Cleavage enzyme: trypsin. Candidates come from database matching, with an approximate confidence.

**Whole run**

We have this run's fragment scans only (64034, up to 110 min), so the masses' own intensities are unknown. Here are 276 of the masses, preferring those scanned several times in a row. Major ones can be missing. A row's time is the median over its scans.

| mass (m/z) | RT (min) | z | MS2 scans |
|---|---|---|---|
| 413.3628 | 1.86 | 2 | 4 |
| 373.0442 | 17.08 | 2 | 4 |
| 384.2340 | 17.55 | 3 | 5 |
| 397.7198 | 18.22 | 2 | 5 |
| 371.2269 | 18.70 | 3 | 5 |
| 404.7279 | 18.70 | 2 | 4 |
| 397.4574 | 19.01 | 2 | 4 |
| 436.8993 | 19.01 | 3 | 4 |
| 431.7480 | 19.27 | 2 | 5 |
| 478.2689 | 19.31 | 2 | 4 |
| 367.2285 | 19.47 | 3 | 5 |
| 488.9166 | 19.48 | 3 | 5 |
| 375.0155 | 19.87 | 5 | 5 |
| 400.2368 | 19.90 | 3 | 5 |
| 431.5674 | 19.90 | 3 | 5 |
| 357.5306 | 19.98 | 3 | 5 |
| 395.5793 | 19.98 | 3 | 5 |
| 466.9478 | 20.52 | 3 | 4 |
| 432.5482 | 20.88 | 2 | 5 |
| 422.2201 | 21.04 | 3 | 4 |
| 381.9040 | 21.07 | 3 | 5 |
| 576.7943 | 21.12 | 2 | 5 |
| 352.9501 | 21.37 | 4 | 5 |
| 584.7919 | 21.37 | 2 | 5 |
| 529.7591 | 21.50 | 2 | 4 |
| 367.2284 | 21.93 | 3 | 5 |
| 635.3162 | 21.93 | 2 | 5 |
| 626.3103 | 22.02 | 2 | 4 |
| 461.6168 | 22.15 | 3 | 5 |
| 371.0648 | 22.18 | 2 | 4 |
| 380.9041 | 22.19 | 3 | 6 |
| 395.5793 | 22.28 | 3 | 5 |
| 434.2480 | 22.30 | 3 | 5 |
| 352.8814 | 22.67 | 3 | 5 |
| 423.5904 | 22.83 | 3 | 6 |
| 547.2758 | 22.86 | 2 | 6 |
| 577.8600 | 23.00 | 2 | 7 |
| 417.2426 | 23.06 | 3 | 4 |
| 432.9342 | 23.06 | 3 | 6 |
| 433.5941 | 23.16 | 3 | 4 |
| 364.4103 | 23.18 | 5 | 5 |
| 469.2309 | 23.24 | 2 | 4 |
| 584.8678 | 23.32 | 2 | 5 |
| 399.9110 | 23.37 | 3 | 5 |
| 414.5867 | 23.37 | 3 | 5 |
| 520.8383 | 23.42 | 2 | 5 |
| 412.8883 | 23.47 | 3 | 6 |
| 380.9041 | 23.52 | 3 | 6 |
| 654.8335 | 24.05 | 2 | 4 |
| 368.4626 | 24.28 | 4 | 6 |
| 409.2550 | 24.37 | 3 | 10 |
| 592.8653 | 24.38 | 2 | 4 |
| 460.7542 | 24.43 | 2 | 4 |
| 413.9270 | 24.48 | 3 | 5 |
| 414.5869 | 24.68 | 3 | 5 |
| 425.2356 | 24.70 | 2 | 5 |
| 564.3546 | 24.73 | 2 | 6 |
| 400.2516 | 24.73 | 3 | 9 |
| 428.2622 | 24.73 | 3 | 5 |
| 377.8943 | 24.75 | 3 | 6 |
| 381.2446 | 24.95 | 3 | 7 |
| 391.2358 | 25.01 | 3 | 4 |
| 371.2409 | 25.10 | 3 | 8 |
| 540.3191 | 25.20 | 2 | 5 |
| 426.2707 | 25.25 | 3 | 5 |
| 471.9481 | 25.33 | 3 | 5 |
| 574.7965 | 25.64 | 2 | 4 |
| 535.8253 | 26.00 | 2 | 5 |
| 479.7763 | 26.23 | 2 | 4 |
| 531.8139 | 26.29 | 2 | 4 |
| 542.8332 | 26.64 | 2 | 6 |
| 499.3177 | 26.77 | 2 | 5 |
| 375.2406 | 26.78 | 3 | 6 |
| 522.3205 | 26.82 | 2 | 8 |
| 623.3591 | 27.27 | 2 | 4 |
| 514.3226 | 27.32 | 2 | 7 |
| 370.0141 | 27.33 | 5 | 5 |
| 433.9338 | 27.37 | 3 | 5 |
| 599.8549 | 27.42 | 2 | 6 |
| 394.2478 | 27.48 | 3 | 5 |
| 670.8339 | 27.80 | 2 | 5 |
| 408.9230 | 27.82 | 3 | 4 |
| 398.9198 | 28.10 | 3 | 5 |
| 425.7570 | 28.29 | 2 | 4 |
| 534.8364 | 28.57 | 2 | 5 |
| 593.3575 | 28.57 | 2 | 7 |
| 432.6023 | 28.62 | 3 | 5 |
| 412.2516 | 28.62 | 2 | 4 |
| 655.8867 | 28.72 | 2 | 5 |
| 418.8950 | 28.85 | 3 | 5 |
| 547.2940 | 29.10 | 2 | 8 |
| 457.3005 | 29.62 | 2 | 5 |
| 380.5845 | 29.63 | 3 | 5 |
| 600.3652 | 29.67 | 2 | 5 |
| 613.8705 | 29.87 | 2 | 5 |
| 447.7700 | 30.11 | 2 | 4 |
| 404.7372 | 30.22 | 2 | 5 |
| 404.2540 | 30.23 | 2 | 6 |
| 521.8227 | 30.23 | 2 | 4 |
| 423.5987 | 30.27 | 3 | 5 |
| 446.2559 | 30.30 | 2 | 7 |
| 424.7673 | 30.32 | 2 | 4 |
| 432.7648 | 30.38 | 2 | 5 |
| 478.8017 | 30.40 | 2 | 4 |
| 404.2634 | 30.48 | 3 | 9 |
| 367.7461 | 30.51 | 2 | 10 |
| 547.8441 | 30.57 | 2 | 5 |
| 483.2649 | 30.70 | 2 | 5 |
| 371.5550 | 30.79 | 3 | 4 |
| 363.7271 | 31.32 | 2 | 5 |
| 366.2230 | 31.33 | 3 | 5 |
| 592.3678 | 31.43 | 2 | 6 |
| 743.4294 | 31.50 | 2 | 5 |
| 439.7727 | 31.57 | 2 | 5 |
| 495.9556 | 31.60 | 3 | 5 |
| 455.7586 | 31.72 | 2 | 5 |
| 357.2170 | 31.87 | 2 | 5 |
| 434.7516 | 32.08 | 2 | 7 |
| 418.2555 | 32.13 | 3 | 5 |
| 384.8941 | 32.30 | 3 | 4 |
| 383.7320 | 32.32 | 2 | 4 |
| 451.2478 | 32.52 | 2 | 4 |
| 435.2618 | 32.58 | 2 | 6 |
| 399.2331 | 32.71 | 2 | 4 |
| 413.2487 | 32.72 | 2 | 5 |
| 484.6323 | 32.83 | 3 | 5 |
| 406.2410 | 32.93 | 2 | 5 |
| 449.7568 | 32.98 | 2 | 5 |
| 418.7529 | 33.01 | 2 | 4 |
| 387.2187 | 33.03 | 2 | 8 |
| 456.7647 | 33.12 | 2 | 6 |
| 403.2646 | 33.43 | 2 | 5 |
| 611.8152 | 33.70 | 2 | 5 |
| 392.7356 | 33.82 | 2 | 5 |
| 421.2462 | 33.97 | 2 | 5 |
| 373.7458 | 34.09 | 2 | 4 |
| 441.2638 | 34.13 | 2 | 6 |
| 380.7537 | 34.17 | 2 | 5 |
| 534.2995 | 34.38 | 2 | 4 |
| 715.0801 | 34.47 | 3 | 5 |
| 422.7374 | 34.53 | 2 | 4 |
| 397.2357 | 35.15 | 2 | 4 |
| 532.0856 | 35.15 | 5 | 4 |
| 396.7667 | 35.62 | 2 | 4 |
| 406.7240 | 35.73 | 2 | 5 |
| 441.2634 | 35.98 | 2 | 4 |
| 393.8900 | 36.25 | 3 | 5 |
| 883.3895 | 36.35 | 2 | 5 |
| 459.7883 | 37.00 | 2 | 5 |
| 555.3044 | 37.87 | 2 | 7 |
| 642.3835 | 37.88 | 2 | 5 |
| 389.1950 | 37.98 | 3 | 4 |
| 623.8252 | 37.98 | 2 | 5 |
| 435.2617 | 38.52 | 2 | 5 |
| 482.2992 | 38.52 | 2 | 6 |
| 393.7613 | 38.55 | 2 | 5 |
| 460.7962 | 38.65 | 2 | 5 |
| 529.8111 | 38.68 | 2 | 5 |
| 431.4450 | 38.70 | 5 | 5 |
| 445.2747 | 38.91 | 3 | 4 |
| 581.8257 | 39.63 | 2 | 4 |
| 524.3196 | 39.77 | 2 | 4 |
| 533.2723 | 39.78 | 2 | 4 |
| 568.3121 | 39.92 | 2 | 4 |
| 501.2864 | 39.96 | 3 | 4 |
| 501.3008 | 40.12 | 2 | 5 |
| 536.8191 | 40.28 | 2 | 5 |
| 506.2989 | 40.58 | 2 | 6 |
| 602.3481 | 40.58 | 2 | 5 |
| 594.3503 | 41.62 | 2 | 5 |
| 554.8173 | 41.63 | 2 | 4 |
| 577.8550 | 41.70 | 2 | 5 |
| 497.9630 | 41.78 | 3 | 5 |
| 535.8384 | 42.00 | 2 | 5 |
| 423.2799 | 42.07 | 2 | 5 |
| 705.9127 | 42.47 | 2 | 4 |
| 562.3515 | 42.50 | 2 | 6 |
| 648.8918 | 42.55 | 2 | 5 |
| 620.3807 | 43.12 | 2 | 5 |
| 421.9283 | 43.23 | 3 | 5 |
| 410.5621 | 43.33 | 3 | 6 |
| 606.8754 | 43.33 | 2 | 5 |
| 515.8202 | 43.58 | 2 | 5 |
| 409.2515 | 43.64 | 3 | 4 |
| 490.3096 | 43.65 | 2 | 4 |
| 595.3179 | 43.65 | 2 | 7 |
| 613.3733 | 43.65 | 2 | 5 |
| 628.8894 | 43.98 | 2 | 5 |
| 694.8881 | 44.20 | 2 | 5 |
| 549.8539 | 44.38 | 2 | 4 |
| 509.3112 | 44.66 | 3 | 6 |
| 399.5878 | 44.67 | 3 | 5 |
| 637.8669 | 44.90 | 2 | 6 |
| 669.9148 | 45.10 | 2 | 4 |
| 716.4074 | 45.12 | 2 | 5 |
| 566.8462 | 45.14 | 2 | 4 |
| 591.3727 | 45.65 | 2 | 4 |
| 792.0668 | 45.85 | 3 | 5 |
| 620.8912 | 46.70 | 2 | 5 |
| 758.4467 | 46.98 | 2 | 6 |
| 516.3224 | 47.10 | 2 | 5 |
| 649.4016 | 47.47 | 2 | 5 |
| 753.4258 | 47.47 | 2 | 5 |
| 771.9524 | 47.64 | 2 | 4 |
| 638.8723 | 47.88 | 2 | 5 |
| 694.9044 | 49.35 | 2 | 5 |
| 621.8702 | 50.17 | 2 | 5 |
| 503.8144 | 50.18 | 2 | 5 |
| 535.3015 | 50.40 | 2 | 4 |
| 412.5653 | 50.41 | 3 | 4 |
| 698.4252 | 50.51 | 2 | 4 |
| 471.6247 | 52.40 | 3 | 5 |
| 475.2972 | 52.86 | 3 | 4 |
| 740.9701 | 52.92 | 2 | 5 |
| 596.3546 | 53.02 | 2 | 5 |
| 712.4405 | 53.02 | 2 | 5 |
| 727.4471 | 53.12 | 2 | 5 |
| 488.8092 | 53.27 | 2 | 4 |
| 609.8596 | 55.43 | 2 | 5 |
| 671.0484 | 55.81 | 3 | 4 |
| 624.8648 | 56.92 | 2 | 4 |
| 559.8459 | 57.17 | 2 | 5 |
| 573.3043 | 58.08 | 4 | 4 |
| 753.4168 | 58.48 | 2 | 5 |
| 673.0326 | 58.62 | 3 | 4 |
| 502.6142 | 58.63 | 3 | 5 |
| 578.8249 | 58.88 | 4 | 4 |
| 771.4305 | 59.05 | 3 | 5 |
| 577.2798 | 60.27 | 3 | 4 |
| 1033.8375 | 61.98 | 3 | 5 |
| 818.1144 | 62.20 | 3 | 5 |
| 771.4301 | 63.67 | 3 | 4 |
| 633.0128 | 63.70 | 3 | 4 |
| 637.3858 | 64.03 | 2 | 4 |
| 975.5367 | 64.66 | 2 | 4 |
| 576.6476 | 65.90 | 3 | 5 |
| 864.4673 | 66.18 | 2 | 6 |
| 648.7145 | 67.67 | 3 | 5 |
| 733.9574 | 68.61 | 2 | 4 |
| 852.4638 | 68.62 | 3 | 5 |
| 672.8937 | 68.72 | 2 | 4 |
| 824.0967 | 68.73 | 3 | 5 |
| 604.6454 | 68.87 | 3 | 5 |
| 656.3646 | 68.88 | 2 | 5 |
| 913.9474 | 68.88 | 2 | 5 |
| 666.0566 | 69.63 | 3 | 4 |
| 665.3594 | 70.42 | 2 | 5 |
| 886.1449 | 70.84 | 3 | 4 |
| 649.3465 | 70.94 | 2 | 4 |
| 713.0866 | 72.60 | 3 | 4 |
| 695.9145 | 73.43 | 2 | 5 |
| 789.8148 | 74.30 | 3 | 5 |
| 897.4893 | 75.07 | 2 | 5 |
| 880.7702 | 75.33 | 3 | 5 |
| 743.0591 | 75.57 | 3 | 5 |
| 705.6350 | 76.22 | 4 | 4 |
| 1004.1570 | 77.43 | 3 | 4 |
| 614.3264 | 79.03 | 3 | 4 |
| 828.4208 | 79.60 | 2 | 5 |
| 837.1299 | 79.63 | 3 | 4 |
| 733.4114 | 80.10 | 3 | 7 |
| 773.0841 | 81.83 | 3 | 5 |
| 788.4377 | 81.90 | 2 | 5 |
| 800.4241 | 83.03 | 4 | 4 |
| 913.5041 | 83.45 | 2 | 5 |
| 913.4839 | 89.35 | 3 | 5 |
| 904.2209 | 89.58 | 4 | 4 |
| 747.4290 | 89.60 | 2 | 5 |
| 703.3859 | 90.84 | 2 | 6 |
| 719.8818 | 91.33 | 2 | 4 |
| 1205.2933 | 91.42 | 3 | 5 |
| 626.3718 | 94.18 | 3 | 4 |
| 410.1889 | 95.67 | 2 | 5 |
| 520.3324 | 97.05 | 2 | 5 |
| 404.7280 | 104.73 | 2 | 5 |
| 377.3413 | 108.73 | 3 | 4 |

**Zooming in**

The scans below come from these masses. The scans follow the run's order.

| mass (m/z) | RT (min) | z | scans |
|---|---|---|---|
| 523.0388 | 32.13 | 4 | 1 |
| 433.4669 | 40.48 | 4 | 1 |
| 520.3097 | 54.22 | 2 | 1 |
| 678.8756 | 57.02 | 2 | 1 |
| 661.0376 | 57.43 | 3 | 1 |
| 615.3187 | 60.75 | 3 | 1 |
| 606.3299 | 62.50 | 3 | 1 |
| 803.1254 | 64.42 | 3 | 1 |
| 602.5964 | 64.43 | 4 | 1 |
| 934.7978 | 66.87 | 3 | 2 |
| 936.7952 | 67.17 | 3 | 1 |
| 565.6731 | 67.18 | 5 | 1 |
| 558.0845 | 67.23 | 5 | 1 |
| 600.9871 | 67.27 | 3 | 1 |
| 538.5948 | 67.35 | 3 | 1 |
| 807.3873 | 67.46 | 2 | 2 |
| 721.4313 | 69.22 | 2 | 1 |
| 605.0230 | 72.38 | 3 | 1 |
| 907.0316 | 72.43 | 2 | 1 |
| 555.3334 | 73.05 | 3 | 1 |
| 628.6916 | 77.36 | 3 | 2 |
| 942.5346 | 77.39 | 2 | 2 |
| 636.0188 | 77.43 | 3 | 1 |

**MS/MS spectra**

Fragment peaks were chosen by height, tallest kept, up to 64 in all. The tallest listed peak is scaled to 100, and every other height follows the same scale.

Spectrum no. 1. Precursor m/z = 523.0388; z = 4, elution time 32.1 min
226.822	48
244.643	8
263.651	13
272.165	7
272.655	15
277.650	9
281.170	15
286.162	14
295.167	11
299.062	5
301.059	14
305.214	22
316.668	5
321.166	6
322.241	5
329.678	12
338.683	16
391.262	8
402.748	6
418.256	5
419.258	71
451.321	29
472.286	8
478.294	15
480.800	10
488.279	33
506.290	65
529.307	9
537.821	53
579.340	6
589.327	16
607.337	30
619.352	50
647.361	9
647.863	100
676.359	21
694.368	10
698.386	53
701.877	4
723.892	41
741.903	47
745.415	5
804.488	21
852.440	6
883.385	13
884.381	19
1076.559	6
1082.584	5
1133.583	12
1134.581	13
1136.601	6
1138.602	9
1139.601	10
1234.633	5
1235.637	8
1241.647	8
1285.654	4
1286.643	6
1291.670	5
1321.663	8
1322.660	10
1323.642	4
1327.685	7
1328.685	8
Best match: [TMTpro]-NSTSTGYNRPAGQK[TMTpro] [almost certain]
Peaks accounted for:
305.214	tag ion
391.262	a1
402.748	y5++
419.258	b1
451.321	y1
472.286	y6-NH3++
478.294	a2
480.800	y6++
488.279	b2-H2O
506.290	b2
529.307	y7-NH3++
537.821	y7++
579.340	a3
589.327	b3-H2O
607.337	b3
619.352	y8++
647.863	y9++
676.359	b4-H2O
694.368	b4
698.386	y10++
741.903	y11++
804.488	y5
852.440	b6
1285.654	b9

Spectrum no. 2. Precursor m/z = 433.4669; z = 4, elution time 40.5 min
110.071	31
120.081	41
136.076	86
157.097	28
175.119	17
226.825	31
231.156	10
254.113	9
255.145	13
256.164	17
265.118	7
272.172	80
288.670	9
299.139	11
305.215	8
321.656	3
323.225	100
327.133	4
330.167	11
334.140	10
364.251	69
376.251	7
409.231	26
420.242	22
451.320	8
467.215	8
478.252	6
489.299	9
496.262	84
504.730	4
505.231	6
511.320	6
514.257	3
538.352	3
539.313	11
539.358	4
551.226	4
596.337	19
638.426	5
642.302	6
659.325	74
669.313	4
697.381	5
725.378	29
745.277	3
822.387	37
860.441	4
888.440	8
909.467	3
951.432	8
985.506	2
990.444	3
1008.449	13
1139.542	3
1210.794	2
Best match: [TMTpro]-SPSFGEYYSHPR [almost certain]
Peaks accounted for:
110.071	Imm-H
120.081	Imm-F
136.076	Imm-Y
175.119	y1
255.145	y2-NH3
272.172	y2
299.139	internal YY-CO
305.215	tag ion
321.656	y5-NH3++
327.133	internal YY
330.167	y5++
334.140	internal FGE
364.251	a1
409.231	y3
467.215	y7-H2O++
478.252	y4-H2O
489.299	b2
496.262	y4
504.730	y8++
551.226	internal YYSH
642.302	y5-NH3
659.325	y5
822.387	y6
909.467	b6
951.432	y7
990.444	y8-H2O
1008.449	y8

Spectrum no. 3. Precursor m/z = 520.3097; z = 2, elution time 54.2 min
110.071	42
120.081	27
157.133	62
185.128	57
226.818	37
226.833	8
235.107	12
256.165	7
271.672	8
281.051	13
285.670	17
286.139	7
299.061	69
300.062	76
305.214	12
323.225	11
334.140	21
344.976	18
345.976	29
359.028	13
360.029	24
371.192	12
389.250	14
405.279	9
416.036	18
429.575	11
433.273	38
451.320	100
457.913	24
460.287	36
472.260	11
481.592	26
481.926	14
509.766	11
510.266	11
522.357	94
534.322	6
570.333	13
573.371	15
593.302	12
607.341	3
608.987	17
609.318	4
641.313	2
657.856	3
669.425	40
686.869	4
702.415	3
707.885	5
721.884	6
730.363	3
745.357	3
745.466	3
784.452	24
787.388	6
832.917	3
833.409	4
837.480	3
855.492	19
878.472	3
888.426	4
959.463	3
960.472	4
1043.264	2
Best match: ALADFAK[TMTpro] [almost certain]
Peaks accounted for:
120.081	Imm-F
157.133	a2
185.128	b2
256.165	b3
305.214	tag ion
334.140	internal ADF
371.192	b4
451.320	y1
522.357	y2
669.425	y3
784.452	y4
837.480	y5-H2O
855.492	y5

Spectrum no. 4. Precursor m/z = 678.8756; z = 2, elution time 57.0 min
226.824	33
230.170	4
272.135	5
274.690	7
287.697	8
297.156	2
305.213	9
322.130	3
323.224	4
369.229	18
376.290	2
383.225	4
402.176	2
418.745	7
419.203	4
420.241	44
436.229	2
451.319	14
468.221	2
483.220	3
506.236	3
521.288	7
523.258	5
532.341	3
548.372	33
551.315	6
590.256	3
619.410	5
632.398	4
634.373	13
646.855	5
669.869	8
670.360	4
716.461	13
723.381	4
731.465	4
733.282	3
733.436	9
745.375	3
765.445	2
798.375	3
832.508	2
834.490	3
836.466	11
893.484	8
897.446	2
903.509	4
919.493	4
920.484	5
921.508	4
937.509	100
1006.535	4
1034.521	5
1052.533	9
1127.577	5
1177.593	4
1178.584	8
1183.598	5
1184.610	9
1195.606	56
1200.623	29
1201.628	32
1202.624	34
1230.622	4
Best match: [TMTpro]-N[Deamidated]TIVTSFNR [almost certain]
Peaks accounted for:
272.135	y2-NH3
305.213	tag ion
419.203	y3-NH3
420.241	b1
436.229	y3
506.236	y4-NH3
521.288	b2
523.258	y4
634.373	b3
669.869	precursor-H2O++
670.360	precursor-NH3++
723.381	y6
733.436	b4
834.490	b5
836.466	y7
903.509	b6-H2O
919.493	y8-H2O
920.484	y8-NH3
921.508	b6
937.509	y8

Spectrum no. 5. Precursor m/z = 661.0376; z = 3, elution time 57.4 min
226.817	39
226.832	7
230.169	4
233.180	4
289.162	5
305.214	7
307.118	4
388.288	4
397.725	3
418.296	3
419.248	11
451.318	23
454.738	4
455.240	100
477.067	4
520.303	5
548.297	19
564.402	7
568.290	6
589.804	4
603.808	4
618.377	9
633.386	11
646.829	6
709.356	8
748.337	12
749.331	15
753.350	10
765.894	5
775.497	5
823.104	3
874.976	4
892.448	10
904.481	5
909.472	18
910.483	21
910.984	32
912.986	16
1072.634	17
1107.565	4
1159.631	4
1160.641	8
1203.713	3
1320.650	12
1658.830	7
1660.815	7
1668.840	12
Best match: [TMTpro]-AFRDDPEANPLK[TMTpro] [almost certain]
Peaks accounted for:
305.214	tag ion
397.725	b4++
451.318	y1
455.240	b5++
564.402	y2
568.290	b7++
603.808	b8++
709.356	b10++
765.894	b11++
775.497	y4
892.448	b5-NH3
909.472	b5
910.483	b5 isotope
1072.634	y7
1320.650	b9

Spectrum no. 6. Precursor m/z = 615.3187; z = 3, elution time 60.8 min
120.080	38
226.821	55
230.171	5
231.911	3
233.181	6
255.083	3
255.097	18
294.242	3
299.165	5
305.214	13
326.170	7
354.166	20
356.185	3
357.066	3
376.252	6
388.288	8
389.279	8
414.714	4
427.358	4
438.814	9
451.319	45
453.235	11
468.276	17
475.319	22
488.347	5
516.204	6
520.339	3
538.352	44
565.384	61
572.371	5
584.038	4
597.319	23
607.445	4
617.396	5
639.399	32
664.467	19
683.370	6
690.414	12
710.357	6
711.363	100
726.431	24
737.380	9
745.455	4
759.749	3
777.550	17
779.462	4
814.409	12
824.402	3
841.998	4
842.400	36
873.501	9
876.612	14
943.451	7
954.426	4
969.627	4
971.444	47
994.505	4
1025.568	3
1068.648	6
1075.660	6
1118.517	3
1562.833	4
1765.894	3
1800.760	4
Best match: [TMTpro]-YENMEFSTSK[TMTpro] [almost certain]
Peaks accounted for:
120.080	Imm-F
305.214	tag ion
451.319	y1
468.276	b1
520.339	y2-H2O
538.352	y2
597.319	b2
639.399	y3
683.370	a3
711.363	b3
726.431	y4
814.409	a4
842.400	b4
873.501	y5
943.451	a5
954.426	b5-NH3
971.444	b5
1118.517	b6

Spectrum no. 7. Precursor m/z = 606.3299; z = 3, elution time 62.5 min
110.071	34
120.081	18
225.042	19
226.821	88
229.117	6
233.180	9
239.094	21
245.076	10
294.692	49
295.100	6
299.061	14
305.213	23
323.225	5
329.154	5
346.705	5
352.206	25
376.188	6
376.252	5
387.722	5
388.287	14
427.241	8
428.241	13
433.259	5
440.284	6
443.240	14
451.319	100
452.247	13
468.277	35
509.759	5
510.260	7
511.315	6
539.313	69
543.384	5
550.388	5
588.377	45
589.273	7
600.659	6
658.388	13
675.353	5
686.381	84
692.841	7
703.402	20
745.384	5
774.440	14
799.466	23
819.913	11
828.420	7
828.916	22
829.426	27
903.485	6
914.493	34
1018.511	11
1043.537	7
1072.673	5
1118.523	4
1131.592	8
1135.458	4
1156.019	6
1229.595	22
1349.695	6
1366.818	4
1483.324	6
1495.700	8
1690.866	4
Best match: [TMTpro]-YAFIDEADHK[TMTpro] [almost certain]
Peaks accounted for:
110.071	Imm-H
120.081	Imm-F
229.117	internal ID
245.076	internal DE
294.692	y2++
305.213	tag ion
352.206	y3++
376.188	internal FID
387.722	y4++
440.284	a1
443.240	y5-H2O++
451.319	y1
452.247	y5++
468.277	b1
509.759	y6++
511.315	a2
539.313	b2
588.377	y2
658.388	a3
675.353	y9++
686.381	b3
703.402	y3
774.440	y4
799.466	b4
903.485	y5
914.493	b5
1018.511	y6
1043.537	b6
1131.592	y7
1229.595	b8
1349.695	y9

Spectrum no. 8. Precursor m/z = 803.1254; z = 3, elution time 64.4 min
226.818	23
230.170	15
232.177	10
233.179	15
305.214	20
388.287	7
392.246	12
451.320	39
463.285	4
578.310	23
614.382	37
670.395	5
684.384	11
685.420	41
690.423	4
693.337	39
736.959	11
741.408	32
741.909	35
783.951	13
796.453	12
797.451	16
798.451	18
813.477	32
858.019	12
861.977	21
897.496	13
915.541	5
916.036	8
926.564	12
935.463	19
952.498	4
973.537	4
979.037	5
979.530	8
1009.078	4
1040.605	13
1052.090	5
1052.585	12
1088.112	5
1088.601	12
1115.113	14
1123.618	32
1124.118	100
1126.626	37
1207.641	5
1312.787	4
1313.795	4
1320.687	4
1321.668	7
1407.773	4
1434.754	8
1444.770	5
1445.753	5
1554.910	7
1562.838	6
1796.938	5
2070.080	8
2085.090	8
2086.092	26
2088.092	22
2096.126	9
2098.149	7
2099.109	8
Best match: [TMTpro]-SADDLEK[TMTpro]NIQAYK[TMTpro] [almost certain]
Peaks accounted for:
305.214	tag ion
392.246	b1
451.320	y1
463.285	b2
578.310	b3
614.382	y2
684.384	b7++
685.420	y3
693.337	b4
736.959	y7++
741.408	b8++
741.909	b8++ isotope
796.453	y4-NH3
797.451	precursor-NH3+++
813.477	y4
858.019	y9++
861.977	b10++
897.496	b11++
915.541	y10++
916.036	y10++ isotope
926.564	y5
935.463	b6
979.037	b12++
979.530	b12++ isotope
1040.605	y6

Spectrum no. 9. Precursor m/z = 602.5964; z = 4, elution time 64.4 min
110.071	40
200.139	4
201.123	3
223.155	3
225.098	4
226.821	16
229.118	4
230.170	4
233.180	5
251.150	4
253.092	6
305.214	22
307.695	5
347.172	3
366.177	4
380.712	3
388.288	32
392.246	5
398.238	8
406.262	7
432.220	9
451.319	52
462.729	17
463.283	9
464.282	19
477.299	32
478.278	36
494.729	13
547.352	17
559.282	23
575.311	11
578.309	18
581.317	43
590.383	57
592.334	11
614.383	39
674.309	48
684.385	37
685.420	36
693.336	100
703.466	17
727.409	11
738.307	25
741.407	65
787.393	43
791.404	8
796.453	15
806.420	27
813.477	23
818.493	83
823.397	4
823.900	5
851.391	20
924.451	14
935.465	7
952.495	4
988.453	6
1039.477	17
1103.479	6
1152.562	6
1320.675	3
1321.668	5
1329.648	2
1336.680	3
Same neutral mass as scan 8, in a different charge state and at about the same time. The peaks in common include scan 8's b4, b6, b7++, b8++, y1, y2, y3 and y4.
Best match: [TMTpro]-SADDLEK[TMTpro]NIQAYK[TMTpro] [almost certain]
Peaks accounted for:
305.214	tag ion
307.695	y2++
392.246	b1
451.319	y1
463.283	b2
578.309	b3
614.383	y2
684.385	b7++
685.420	y3
693.336	b4
741.407	b8++
796.453	y4-NH3
806.420	b5
813.477	y4
935.465	b6

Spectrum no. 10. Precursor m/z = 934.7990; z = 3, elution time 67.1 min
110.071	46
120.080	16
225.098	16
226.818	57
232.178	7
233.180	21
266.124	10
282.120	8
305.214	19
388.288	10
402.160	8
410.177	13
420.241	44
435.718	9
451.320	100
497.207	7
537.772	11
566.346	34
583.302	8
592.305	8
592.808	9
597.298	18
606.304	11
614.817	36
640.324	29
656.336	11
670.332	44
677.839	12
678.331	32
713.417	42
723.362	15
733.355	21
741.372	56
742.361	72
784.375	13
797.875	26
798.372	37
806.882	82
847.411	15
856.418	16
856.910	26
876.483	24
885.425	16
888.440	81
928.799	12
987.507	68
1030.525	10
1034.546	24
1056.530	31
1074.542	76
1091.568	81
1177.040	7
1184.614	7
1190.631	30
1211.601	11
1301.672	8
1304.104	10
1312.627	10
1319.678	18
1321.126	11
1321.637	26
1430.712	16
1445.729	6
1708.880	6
Best match: no peptide assigned

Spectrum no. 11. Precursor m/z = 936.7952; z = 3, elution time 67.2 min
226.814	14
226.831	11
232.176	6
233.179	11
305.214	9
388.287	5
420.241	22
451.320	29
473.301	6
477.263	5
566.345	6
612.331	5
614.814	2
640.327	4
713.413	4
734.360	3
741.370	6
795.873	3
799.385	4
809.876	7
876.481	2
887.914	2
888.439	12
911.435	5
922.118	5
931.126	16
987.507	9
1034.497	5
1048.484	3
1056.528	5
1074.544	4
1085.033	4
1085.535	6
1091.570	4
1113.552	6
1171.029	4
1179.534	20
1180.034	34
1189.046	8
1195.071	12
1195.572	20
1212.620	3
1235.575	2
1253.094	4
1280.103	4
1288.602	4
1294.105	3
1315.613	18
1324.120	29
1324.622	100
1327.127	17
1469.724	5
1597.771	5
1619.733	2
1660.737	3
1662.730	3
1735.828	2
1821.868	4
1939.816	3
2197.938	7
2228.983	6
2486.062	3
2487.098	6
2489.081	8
Best match: [TMTpro]-DGYTFVSHQQEVGTGYFDK[TMTpro] plus a sodium ion in place of a proton (+21.982 Da), site not determined [highly likely]
Peaks accounted for:
305.214	tag ion
420.241	b1
451.320	y1
477.263	b2
566.345	y2
612.331	a3
640.327	b3
713.413	y3
734.360	b10++
741.370	b4
799.385	y11++
809.876	b11++
876.481	y4
887.914	b13++
888.439	b5
911.435	y13++
931.126	precursor-NH3+++
987.507	b6
1034.497	y15++
1048.484	b16++
1056.528	b7-H2O
1074.544	b7
1085.033	y16++
1085.535	y16++ isotope
1091.570	y7
1171.029	b18-NH3++
1179.534	b18++
1180.034	b18++ isotope
1195.071	y18++
1195.572	y18++ isotope
1324.622	y9-NH3
1469.724	y10
1597.771	y11
1821.868	y13

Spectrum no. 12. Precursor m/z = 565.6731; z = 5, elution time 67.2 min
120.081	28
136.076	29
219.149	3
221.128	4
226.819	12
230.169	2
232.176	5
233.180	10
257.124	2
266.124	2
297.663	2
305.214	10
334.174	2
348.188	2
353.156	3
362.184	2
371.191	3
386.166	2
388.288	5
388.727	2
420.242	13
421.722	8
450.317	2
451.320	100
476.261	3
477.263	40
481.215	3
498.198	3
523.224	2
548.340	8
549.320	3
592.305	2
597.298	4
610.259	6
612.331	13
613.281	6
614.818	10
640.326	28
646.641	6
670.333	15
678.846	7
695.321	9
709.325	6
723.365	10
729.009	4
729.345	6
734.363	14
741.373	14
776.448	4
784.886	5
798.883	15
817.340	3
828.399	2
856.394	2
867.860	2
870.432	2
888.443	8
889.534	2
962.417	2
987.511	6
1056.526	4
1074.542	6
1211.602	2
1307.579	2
Against scan 11, this peptide measures about 15.97 Da heavier. The peaks in common include that scan's b2, b3, b4, b5, b6, b7, b10++ and y1.
Best match: [TMTpro]-DGYTFVSHQQEVGTGYFDK[TMTpro] with a calcium ion in place of two protons (+37.947 Da) (unlocalised) [highly likely]
Peaks accounted for:
120.081	Imm-F
136.076	Imm-Y
257.124	internal QQ
266.124	internal HQ
305.214	tag ion
334.174	internal FVS
353.156	internal SHQ
386.166	internal QQE
420.242	b1
451.320	y1
477.263	b2
481.215	internal SHQQ
523.224	internal HQQE
597.298	b8-H2O++
612.331	a3
613.281	y13+++
640.326	b3
670.333	b9++
723.365	b4-H2O
729.009	y16+++
729.345	y16+++ isotope
734.363	b10++
741.373	b4
798.883	b11++
870.432	b5-H2O
888.443	b5
987.511	b6
1056.526	b7-H2O
1074.542	b7
1211.602	b8

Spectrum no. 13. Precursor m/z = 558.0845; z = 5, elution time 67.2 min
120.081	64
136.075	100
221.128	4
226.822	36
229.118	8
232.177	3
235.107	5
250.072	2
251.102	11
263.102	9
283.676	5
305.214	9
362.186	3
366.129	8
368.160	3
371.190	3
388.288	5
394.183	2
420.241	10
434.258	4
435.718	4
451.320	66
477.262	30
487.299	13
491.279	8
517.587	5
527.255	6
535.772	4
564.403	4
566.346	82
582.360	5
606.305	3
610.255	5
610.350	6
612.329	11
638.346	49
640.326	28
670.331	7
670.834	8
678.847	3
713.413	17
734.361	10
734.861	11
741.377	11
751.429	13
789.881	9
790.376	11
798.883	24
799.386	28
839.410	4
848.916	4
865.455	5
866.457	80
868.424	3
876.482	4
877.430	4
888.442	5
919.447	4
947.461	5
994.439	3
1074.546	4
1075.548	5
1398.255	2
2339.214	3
Against scan 11, this peptide measures about 21.98 Da lighter. Shared peaks include scan 11's b4, b5, b7, b10++, y1, y2, y3 and y4. Moved by the same mass, divided by the ion's charge: that scan's b11++ to 798.883.
Best match: [TMTpro]-DGYTFVSHQQEVGTGYFDK[TMTpro] [almost certain]
Peaks accounted for:
120.081	Imm-F
136.075	Imm-Y
229.118	internal EV
235.107	internal FD-CO
263.102	internal FD
283.676	y2++
305.214	tag ion
368.160	internal GYF
394.183	internal HQQ
420.241	b1
451.320	y1
477.262	b2
566.346	y2
606.305	b8++
612.329	a3
640.326	b3
670.331	b9++
670.834	b9++ isotope
713.413	y3
734.361	b10++
734.861	b10++ isotope
741.377	b4
789.881	b11-H2O++
790.376	b11-NH3++
798.883	b11++
799.386	b11++ isotope
839.410	b12-H2O++
868.424	b13-NH3++
876.482	y4
888.442	b5
947.461	b15-NH3++
1074.546	b7
1075.548	b7 isotope

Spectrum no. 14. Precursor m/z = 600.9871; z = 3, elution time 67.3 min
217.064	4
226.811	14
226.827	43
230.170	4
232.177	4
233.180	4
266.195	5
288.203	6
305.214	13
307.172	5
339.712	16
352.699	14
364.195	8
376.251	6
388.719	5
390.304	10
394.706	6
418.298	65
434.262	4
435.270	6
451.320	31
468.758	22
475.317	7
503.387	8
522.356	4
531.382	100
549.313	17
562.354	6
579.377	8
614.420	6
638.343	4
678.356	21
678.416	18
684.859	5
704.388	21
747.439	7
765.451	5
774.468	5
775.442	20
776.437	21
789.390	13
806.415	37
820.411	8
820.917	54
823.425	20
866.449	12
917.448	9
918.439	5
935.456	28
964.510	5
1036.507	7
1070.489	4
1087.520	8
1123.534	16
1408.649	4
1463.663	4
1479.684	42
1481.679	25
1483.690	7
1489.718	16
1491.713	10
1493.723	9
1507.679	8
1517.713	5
Best match: [TMTpro]-LIM[Oxidation]STEQENFIR [almost certain]
Peaks accounted for:
288.203	y2
305.214	tag ion
390.304	a1
394.706	y6-H2O++
418.298	b1
435.270	y3
503.387	a2
531.382	b2
549.313	y4
614.420	b3-CH4SO
678.356	y5
678.416	b3
747.439	b4-H2O
765.451	b4
789.390	y6-NH3
806.415	y6
917.448	y7-H2O
918.439	y7-NH3
935.456	y7
1036.507	y8
1123.534	y9

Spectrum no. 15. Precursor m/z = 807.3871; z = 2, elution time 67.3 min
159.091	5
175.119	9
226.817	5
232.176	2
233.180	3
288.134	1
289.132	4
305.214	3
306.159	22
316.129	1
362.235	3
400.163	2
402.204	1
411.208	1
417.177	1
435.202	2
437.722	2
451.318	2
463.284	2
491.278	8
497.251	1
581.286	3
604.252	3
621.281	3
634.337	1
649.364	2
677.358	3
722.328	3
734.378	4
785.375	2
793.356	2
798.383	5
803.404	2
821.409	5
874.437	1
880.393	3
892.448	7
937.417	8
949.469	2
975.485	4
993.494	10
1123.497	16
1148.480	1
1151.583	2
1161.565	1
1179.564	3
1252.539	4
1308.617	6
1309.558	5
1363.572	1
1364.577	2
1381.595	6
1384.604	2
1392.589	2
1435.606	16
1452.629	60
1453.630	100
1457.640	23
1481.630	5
Best match: [TMTpro]-GEWGSATWEMR [almost certain]
Peaks accounted for:
159.091	Imm-W
175.119	y1
289.132	y2-NH3
305.214	tag ion
306.159	y2
362.235	b1
417.177	internal TWE
435.202	y3
463.284	a2
491.278	b2
604.252	y4-NH3
621.281	y4
649.364	a3
677.358	b3
722.328	y5
734.378	b4
798.383	precursor-H2O++
803.404	b5-H2O
821.409	b5
874.437	b6-H2O
880.393	y7
892.448	b6
937.417	y8
975.485	b7-H2O
993.494	b7
1123.497	y9
1151.583	a8
1161.565	b8-H2O
1179.564	b8
1252.539	y10
1308.617	b9

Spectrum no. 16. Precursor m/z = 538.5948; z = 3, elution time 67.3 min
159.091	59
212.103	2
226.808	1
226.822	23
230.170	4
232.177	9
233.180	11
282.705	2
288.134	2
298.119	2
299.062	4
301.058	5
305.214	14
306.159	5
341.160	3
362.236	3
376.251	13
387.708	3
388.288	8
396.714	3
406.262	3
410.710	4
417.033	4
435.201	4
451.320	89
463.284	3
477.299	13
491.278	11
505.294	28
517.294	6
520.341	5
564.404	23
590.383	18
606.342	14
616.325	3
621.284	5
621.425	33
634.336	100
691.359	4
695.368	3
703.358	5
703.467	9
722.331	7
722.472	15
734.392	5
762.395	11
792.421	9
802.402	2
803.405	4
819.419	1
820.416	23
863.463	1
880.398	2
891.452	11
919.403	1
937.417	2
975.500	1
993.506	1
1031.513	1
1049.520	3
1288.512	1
The same neutral mass as scan 15, at another charge and at about the same time. Recurring here: scan 15's b2, b7, y2, y3, y4, y5, y7 and y8.
Best match: [TMTpro]-GEWGSATWEMR [almost certain]
Peaks accounted for:
159.091	Imm-W
305.214	tag ion
306.159	y2
362.236	b1
435.201	y3
463.284	a2
491.278	b2
621.284	y4
722.331	y5
803.405	b5-H2O
880.398	y7
919.403	y8-H2O
937.417	y8
975.500	b7-H2O
993.506	b7

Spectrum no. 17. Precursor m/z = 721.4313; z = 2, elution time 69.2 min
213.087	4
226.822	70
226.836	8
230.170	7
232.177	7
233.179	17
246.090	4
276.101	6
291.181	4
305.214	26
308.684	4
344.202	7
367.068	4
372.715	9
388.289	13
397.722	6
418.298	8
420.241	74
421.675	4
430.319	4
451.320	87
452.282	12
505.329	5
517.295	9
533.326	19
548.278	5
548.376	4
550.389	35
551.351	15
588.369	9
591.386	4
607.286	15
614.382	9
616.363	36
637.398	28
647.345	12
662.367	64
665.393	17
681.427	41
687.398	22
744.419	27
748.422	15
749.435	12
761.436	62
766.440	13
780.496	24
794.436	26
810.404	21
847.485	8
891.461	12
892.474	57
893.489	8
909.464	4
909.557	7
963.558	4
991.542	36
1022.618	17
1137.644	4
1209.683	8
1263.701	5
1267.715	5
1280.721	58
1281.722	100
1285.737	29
Best match: [TMTpro]-N[Deamidated]LEVMVK[TMTpro] [almost certain]
Peaks accounted for:
305.214	tag ion
420.241	b1
451.320	y1
505.329	a2
533.326	b2
550.389	y2
662.367	b3
681.427	y3
761.436	b4
780.496	y4
892.474	b5
991.542	b6
1022.618	y6

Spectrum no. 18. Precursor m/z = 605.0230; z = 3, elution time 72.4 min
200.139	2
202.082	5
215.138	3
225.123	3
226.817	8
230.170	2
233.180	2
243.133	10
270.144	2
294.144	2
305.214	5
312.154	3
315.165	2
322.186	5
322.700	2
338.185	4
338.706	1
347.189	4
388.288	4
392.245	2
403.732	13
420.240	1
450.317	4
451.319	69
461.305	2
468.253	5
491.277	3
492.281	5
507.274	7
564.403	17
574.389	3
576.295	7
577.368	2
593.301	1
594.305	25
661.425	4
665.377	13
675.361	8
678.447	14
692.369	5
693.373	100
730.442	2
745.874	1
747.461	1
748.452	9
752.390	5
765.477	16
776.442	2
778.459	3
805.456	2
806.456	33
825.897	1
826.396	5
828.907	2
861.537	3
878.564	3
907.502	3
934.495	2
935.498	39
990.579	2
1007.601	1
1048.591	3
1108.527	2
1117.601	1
Best match: [TMTpro]-SDSVIELSNIK[TMTpro] [almost certain]
Peaks accounted for:
202.082	internal SN
215.138	internal IE-CO
225.123	internal IE-H2O
243.133	internal IE
305.214	tag ion
315.165	internal LSN
392.245	b1
451.319	y1
507.274	b2
564.403	y2
576.295	b3-H2O
594.305	b3
661.425	y3-NH3
665.377	a4
675.361	b4-H2O
678.447	y3
693.373	b4
747.461	y4-H2O
748.452	y4-NH3
765.477	y4
778.459	a5
806.456	b5
861.537	y5-NH3
878.564	y5
907.502	a6
935.498	b6
990.579	y6-NH3
1007.601	y6
1048.591	b7
1117.601	b8-H2O

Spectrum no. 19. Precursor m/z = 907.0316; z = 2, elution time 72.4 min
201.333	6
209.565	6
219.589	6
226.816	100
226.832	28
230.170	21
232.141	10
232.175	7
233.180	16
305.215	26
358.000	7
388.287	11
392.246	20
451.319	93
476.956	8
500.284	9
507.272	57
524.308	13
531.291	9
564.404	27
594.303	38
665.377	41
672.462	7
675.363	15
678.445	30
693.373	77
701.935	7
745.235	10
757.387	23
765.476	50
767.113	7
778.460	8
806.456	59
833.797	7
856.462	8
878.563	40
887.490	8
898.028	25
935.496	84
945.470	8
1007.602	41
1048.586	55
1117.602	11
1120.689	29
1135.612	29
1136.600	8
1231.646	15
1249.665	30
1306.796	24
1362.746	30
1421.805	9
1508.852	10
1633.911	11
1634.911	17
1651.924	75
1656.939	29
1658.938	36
The same neutral mass as scan 18, in a different charge state and at about the same time. Shared peaks include scan 18's b6, b7, y1, y2, y3, y4, y5 and y6.
Best match: [TMTpro]-SDSVIELSNIK[TMTpro] [almost certain]
Peaks accounted for:
305.215	tag ion
392.246	b1
451.319	y1
507.272	b2
564.404	y2
594.303	b3
665.377	a4
675.363	b4-H2O
678.445	y3
693.373	b4
765.476	y4
778.460	a5
806.456	b5
878.563	y5
898.028	precursor-H2O++
935.496	b6
1007.602	y6
1048.586	b7
1117.602	b8-H2O
1120.689	y7
1135.612	b8
1231.646	b9-H2O
1249.665	b9
1306.796	y9
1362.746	b10
1421.805	y10

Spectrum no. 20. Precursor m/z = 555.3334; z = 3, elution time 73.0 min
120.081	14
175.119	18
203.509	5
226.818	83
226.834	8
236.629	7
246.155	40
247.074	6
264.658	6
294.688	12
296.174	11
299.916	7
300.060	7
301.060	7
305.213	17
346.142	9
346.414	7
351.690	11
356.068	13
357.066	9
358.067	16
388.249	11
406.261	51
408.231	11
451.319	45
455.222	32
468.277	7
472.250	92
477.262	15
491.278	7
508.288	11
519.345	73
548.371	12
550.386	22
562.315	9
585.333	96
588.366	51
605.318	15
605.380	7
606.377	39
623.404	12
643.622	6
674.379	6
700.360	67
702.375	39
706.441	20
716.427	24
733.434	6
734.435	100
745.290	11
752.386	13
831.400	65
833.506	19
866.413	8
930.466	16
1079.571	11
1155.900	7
Best match: no confident match
Several fragments fit a peptide of similar m/z: [TMTpro]-TLSQVMDIPEAR, 3+, precursor 555.31. Ions: y1 175.119, y2 246.155, y4 472.250, b2 519.345, y5 585.333, b3 606.377, y6 700.360, b4 734.435, y7 831.400, b5 833.506, y8 930.466, b7 1079.571

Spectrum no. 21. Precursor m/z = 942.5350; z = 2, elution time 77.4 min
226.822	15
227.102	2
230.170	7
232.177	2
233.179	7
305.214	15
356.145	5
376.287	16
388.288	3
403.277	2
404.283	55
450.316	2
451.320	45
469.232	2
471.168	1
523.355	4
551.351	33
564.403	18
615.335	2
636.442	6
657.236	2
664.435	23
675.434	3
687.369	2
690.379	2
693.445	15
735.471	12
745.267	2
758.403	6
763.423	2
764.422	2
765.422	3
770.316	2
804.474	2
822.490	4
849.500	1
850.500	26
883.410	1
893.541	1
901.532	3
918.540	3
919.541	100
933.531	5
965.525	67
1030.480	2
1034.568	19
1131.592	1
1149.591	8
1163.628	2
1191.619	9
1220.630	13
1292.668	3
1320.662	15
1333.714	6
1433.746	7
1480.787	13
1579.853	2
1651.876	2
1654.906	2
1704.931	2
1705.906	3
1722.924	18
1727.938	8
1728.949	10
Best match: [TMTpro]-VFLADDPEEIK[TMTpro] [almost certain]
Peaks accounted for:
227.102	internal PE
305.214	tag ion
356.145	internal PEE
376.287	a1
404.283	b1
451.320	y1
469.232	internal PEEI
471.168	internal DPEE
523.355	a2
551.351	b2
564.403	y2
636.442	a3
664.435	b3
675.434	y3-H2O
693.445	y3
735.471	b4
804.474	y4-H2O
822.490	y4
850.500	b5
901.532	y5-H2O
919.541	y5
933.531	precursor-H2O++
965.525	b6
1034.568	y6
1131.592	y7-H2O
1149.591	y7
1163.628	a8
1191.619	b8
1220.630	y8
1292.668	a9
1320.662	b9
1333.714	y9
1433.746	b10
1480.787	y10

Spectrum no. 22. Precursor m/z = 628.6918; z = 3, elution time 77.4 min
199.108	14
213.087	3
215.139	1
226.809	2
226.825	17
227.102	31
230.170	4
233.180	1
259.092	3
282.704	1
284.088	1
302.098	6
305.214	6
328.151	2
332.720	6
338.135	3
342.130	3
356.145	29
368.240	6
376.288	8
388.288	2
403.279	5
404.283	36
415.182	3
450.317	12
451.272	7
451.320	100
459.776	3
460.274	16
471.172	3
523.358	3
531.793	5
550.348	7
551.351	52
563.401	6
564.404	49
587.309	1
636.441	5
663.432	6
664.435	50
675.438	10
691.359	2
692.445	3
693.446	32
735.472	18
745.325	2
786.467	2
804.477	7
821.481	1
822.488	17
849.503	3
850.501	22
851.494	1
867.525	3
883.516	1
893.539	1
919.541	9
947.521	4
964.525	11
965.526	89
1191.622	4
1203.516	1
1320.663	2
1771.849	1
The same neutral mass as scan 21, in a different charge state and at about the same time. Recurring here: scan 21's b6, b8, b9, y1, y2, y3, y4 and y5.
Best match: [TMTpro]-VFLADDPEEIK[TMTpro] [almost certain]
Peaks accounted for:
199.108	internal PE-CO
213.087	internal DP
227.102	internal PE
259.092	internal EE
282.704	y2++
302.098	internal ADD
305.214	tag ion
338.135	internal PEE-H2O
342.130	internal DPE
356.145	internal PEE
376.288	a1
404.283	b1
415.182	internal LADD
451.272	y5-H2O++
451.320	y1
460.274	y5++
471.172	internal DPEE
523.358	a2
551.351	b2
564.404	y2
636.441	a3
664.435	b3
675.438	y3-H2O
693.446	y3
735.472	b4
804.477	y4-H2O
822.488	y4
850.501	b5
919.541	y5
947.521	b6-H2O
965.526	b6
1191.622	b8
1320.663	b9

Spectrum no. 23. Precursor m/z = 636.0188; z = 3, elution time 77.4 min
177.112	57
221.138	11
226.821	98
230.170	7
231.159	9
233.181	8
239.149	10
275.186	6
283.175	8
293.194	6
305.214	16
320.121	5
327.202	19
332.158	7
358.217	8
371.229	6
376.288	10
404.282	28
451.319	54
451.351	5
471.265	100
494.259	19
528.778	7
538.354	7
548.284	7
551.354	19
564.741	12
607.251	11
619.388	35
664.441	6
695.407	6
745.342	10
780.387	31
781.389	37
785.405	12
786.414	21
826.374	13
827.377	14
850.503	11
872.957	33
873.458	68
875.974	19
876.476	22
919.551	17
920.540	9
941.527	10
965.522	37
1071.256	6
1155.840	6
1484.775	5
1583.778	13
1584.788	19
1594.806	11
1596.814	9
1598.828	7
Relative to scan 21, this peptide measures about 21.98 Da heavier. The peaks in common include that scan's b1, b2, b3, b5, b6 and y1. Shifted by that mass: that scan's y5 to 941.527.
Best match: [TMTpro]-VFLADDPEEIK[TMTpro], carrying a sodium ion in place of a proton (+21.982 Da) at an undetermined site [highly likely]
Peaks accounted for:
305.214	tag ion
358.217	y3++
376.288	a1
404.282	b1
451.319	y1
471.265	y5++
528.778	y6++
551.354	b2
664.441	b3
850.503	b5
941.527	y5
965.522	b6
1484.775	y10-H2O

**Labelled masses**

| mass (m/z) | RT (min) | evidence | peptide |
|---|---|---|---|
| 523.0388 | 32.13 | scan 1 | [TMTpro]-NSTSTGYNRPAGQK[TMTpro] |
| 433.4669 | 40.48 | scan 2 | [TMTpro]-SPSFGEYYSHPR |
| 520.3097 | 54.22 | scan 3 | ALADFAK[TMTpro] |
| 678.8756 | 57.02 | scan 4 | [TMTpro]-N[Deamidated]TIVTSFNR |
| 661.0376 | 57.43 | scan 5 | [TMTpro]-AFRDDPEANPLK[TMTpro] |
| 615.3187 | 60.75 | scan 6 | [TMTpro]-YENMEFSTSK[TMTpro] |
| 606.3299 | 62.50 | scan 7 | [TMTpro]-YAFIDEADHK[TMTpro] |
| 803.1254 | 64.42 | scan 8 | [TMTpro]-SADDLEK[TMTpro]NIQAYK[TMTpro] |
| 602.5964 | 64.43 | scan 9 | [TMTpro]-SADDLEK[TMTpro]NIQAYK[TMTpro] |
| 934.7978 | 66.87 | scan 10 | unlabelled |
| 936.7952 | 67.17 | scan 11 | [TMTpro]-DGYTFVSHQQEVGTGYFDK[TMTpro], carrying a sodium ion in place of a proton (+21.982 Da) at an undetermined site |
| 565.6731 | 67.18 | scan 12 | [TMTpro]-DGYTFVSHQQEVGTGYFDK[TMTpro] plus a calcium ion in place of two protons (+37.947 Da), site not determined |
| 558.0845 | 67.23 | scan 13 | [TMTpro]-DGYTFVSHQQEVGTGYFDK[TMTpro] |
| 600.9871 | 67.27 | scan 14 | [TMTpro]-LIM[Oxidation]STEQENFIR |
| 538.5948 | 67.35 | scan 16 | [TMTpro]-GEWGSATWEMR |
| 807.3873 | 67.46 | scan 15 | [TMTpro]-GEWGSATWEMR |
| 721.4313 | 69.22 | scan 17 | [TMTpro]-N[Deamidated]LEVMVK[TMTpro] |
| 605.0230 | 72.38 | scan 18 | [TMTpro]-SDSVIELSNIK[TMTpro] |
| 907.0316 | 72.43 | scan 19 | [TMTpro]-SDSVIELSNIK[TMTpro] |
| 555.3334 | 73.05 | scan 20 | unlabelled |
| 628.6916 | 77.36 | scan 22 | [TMTpro]-VFLADDPEEIK[TMTpro] |
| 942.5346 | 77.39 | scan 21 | [TMTpro]-VFLADDPEEIK[TMTpro] |
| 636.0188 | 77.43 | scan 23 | [TMTpro]-VFLADDPEEIK[TMTpro] plus a sodium ion in place of a proton (+21.982 Da), site not determined |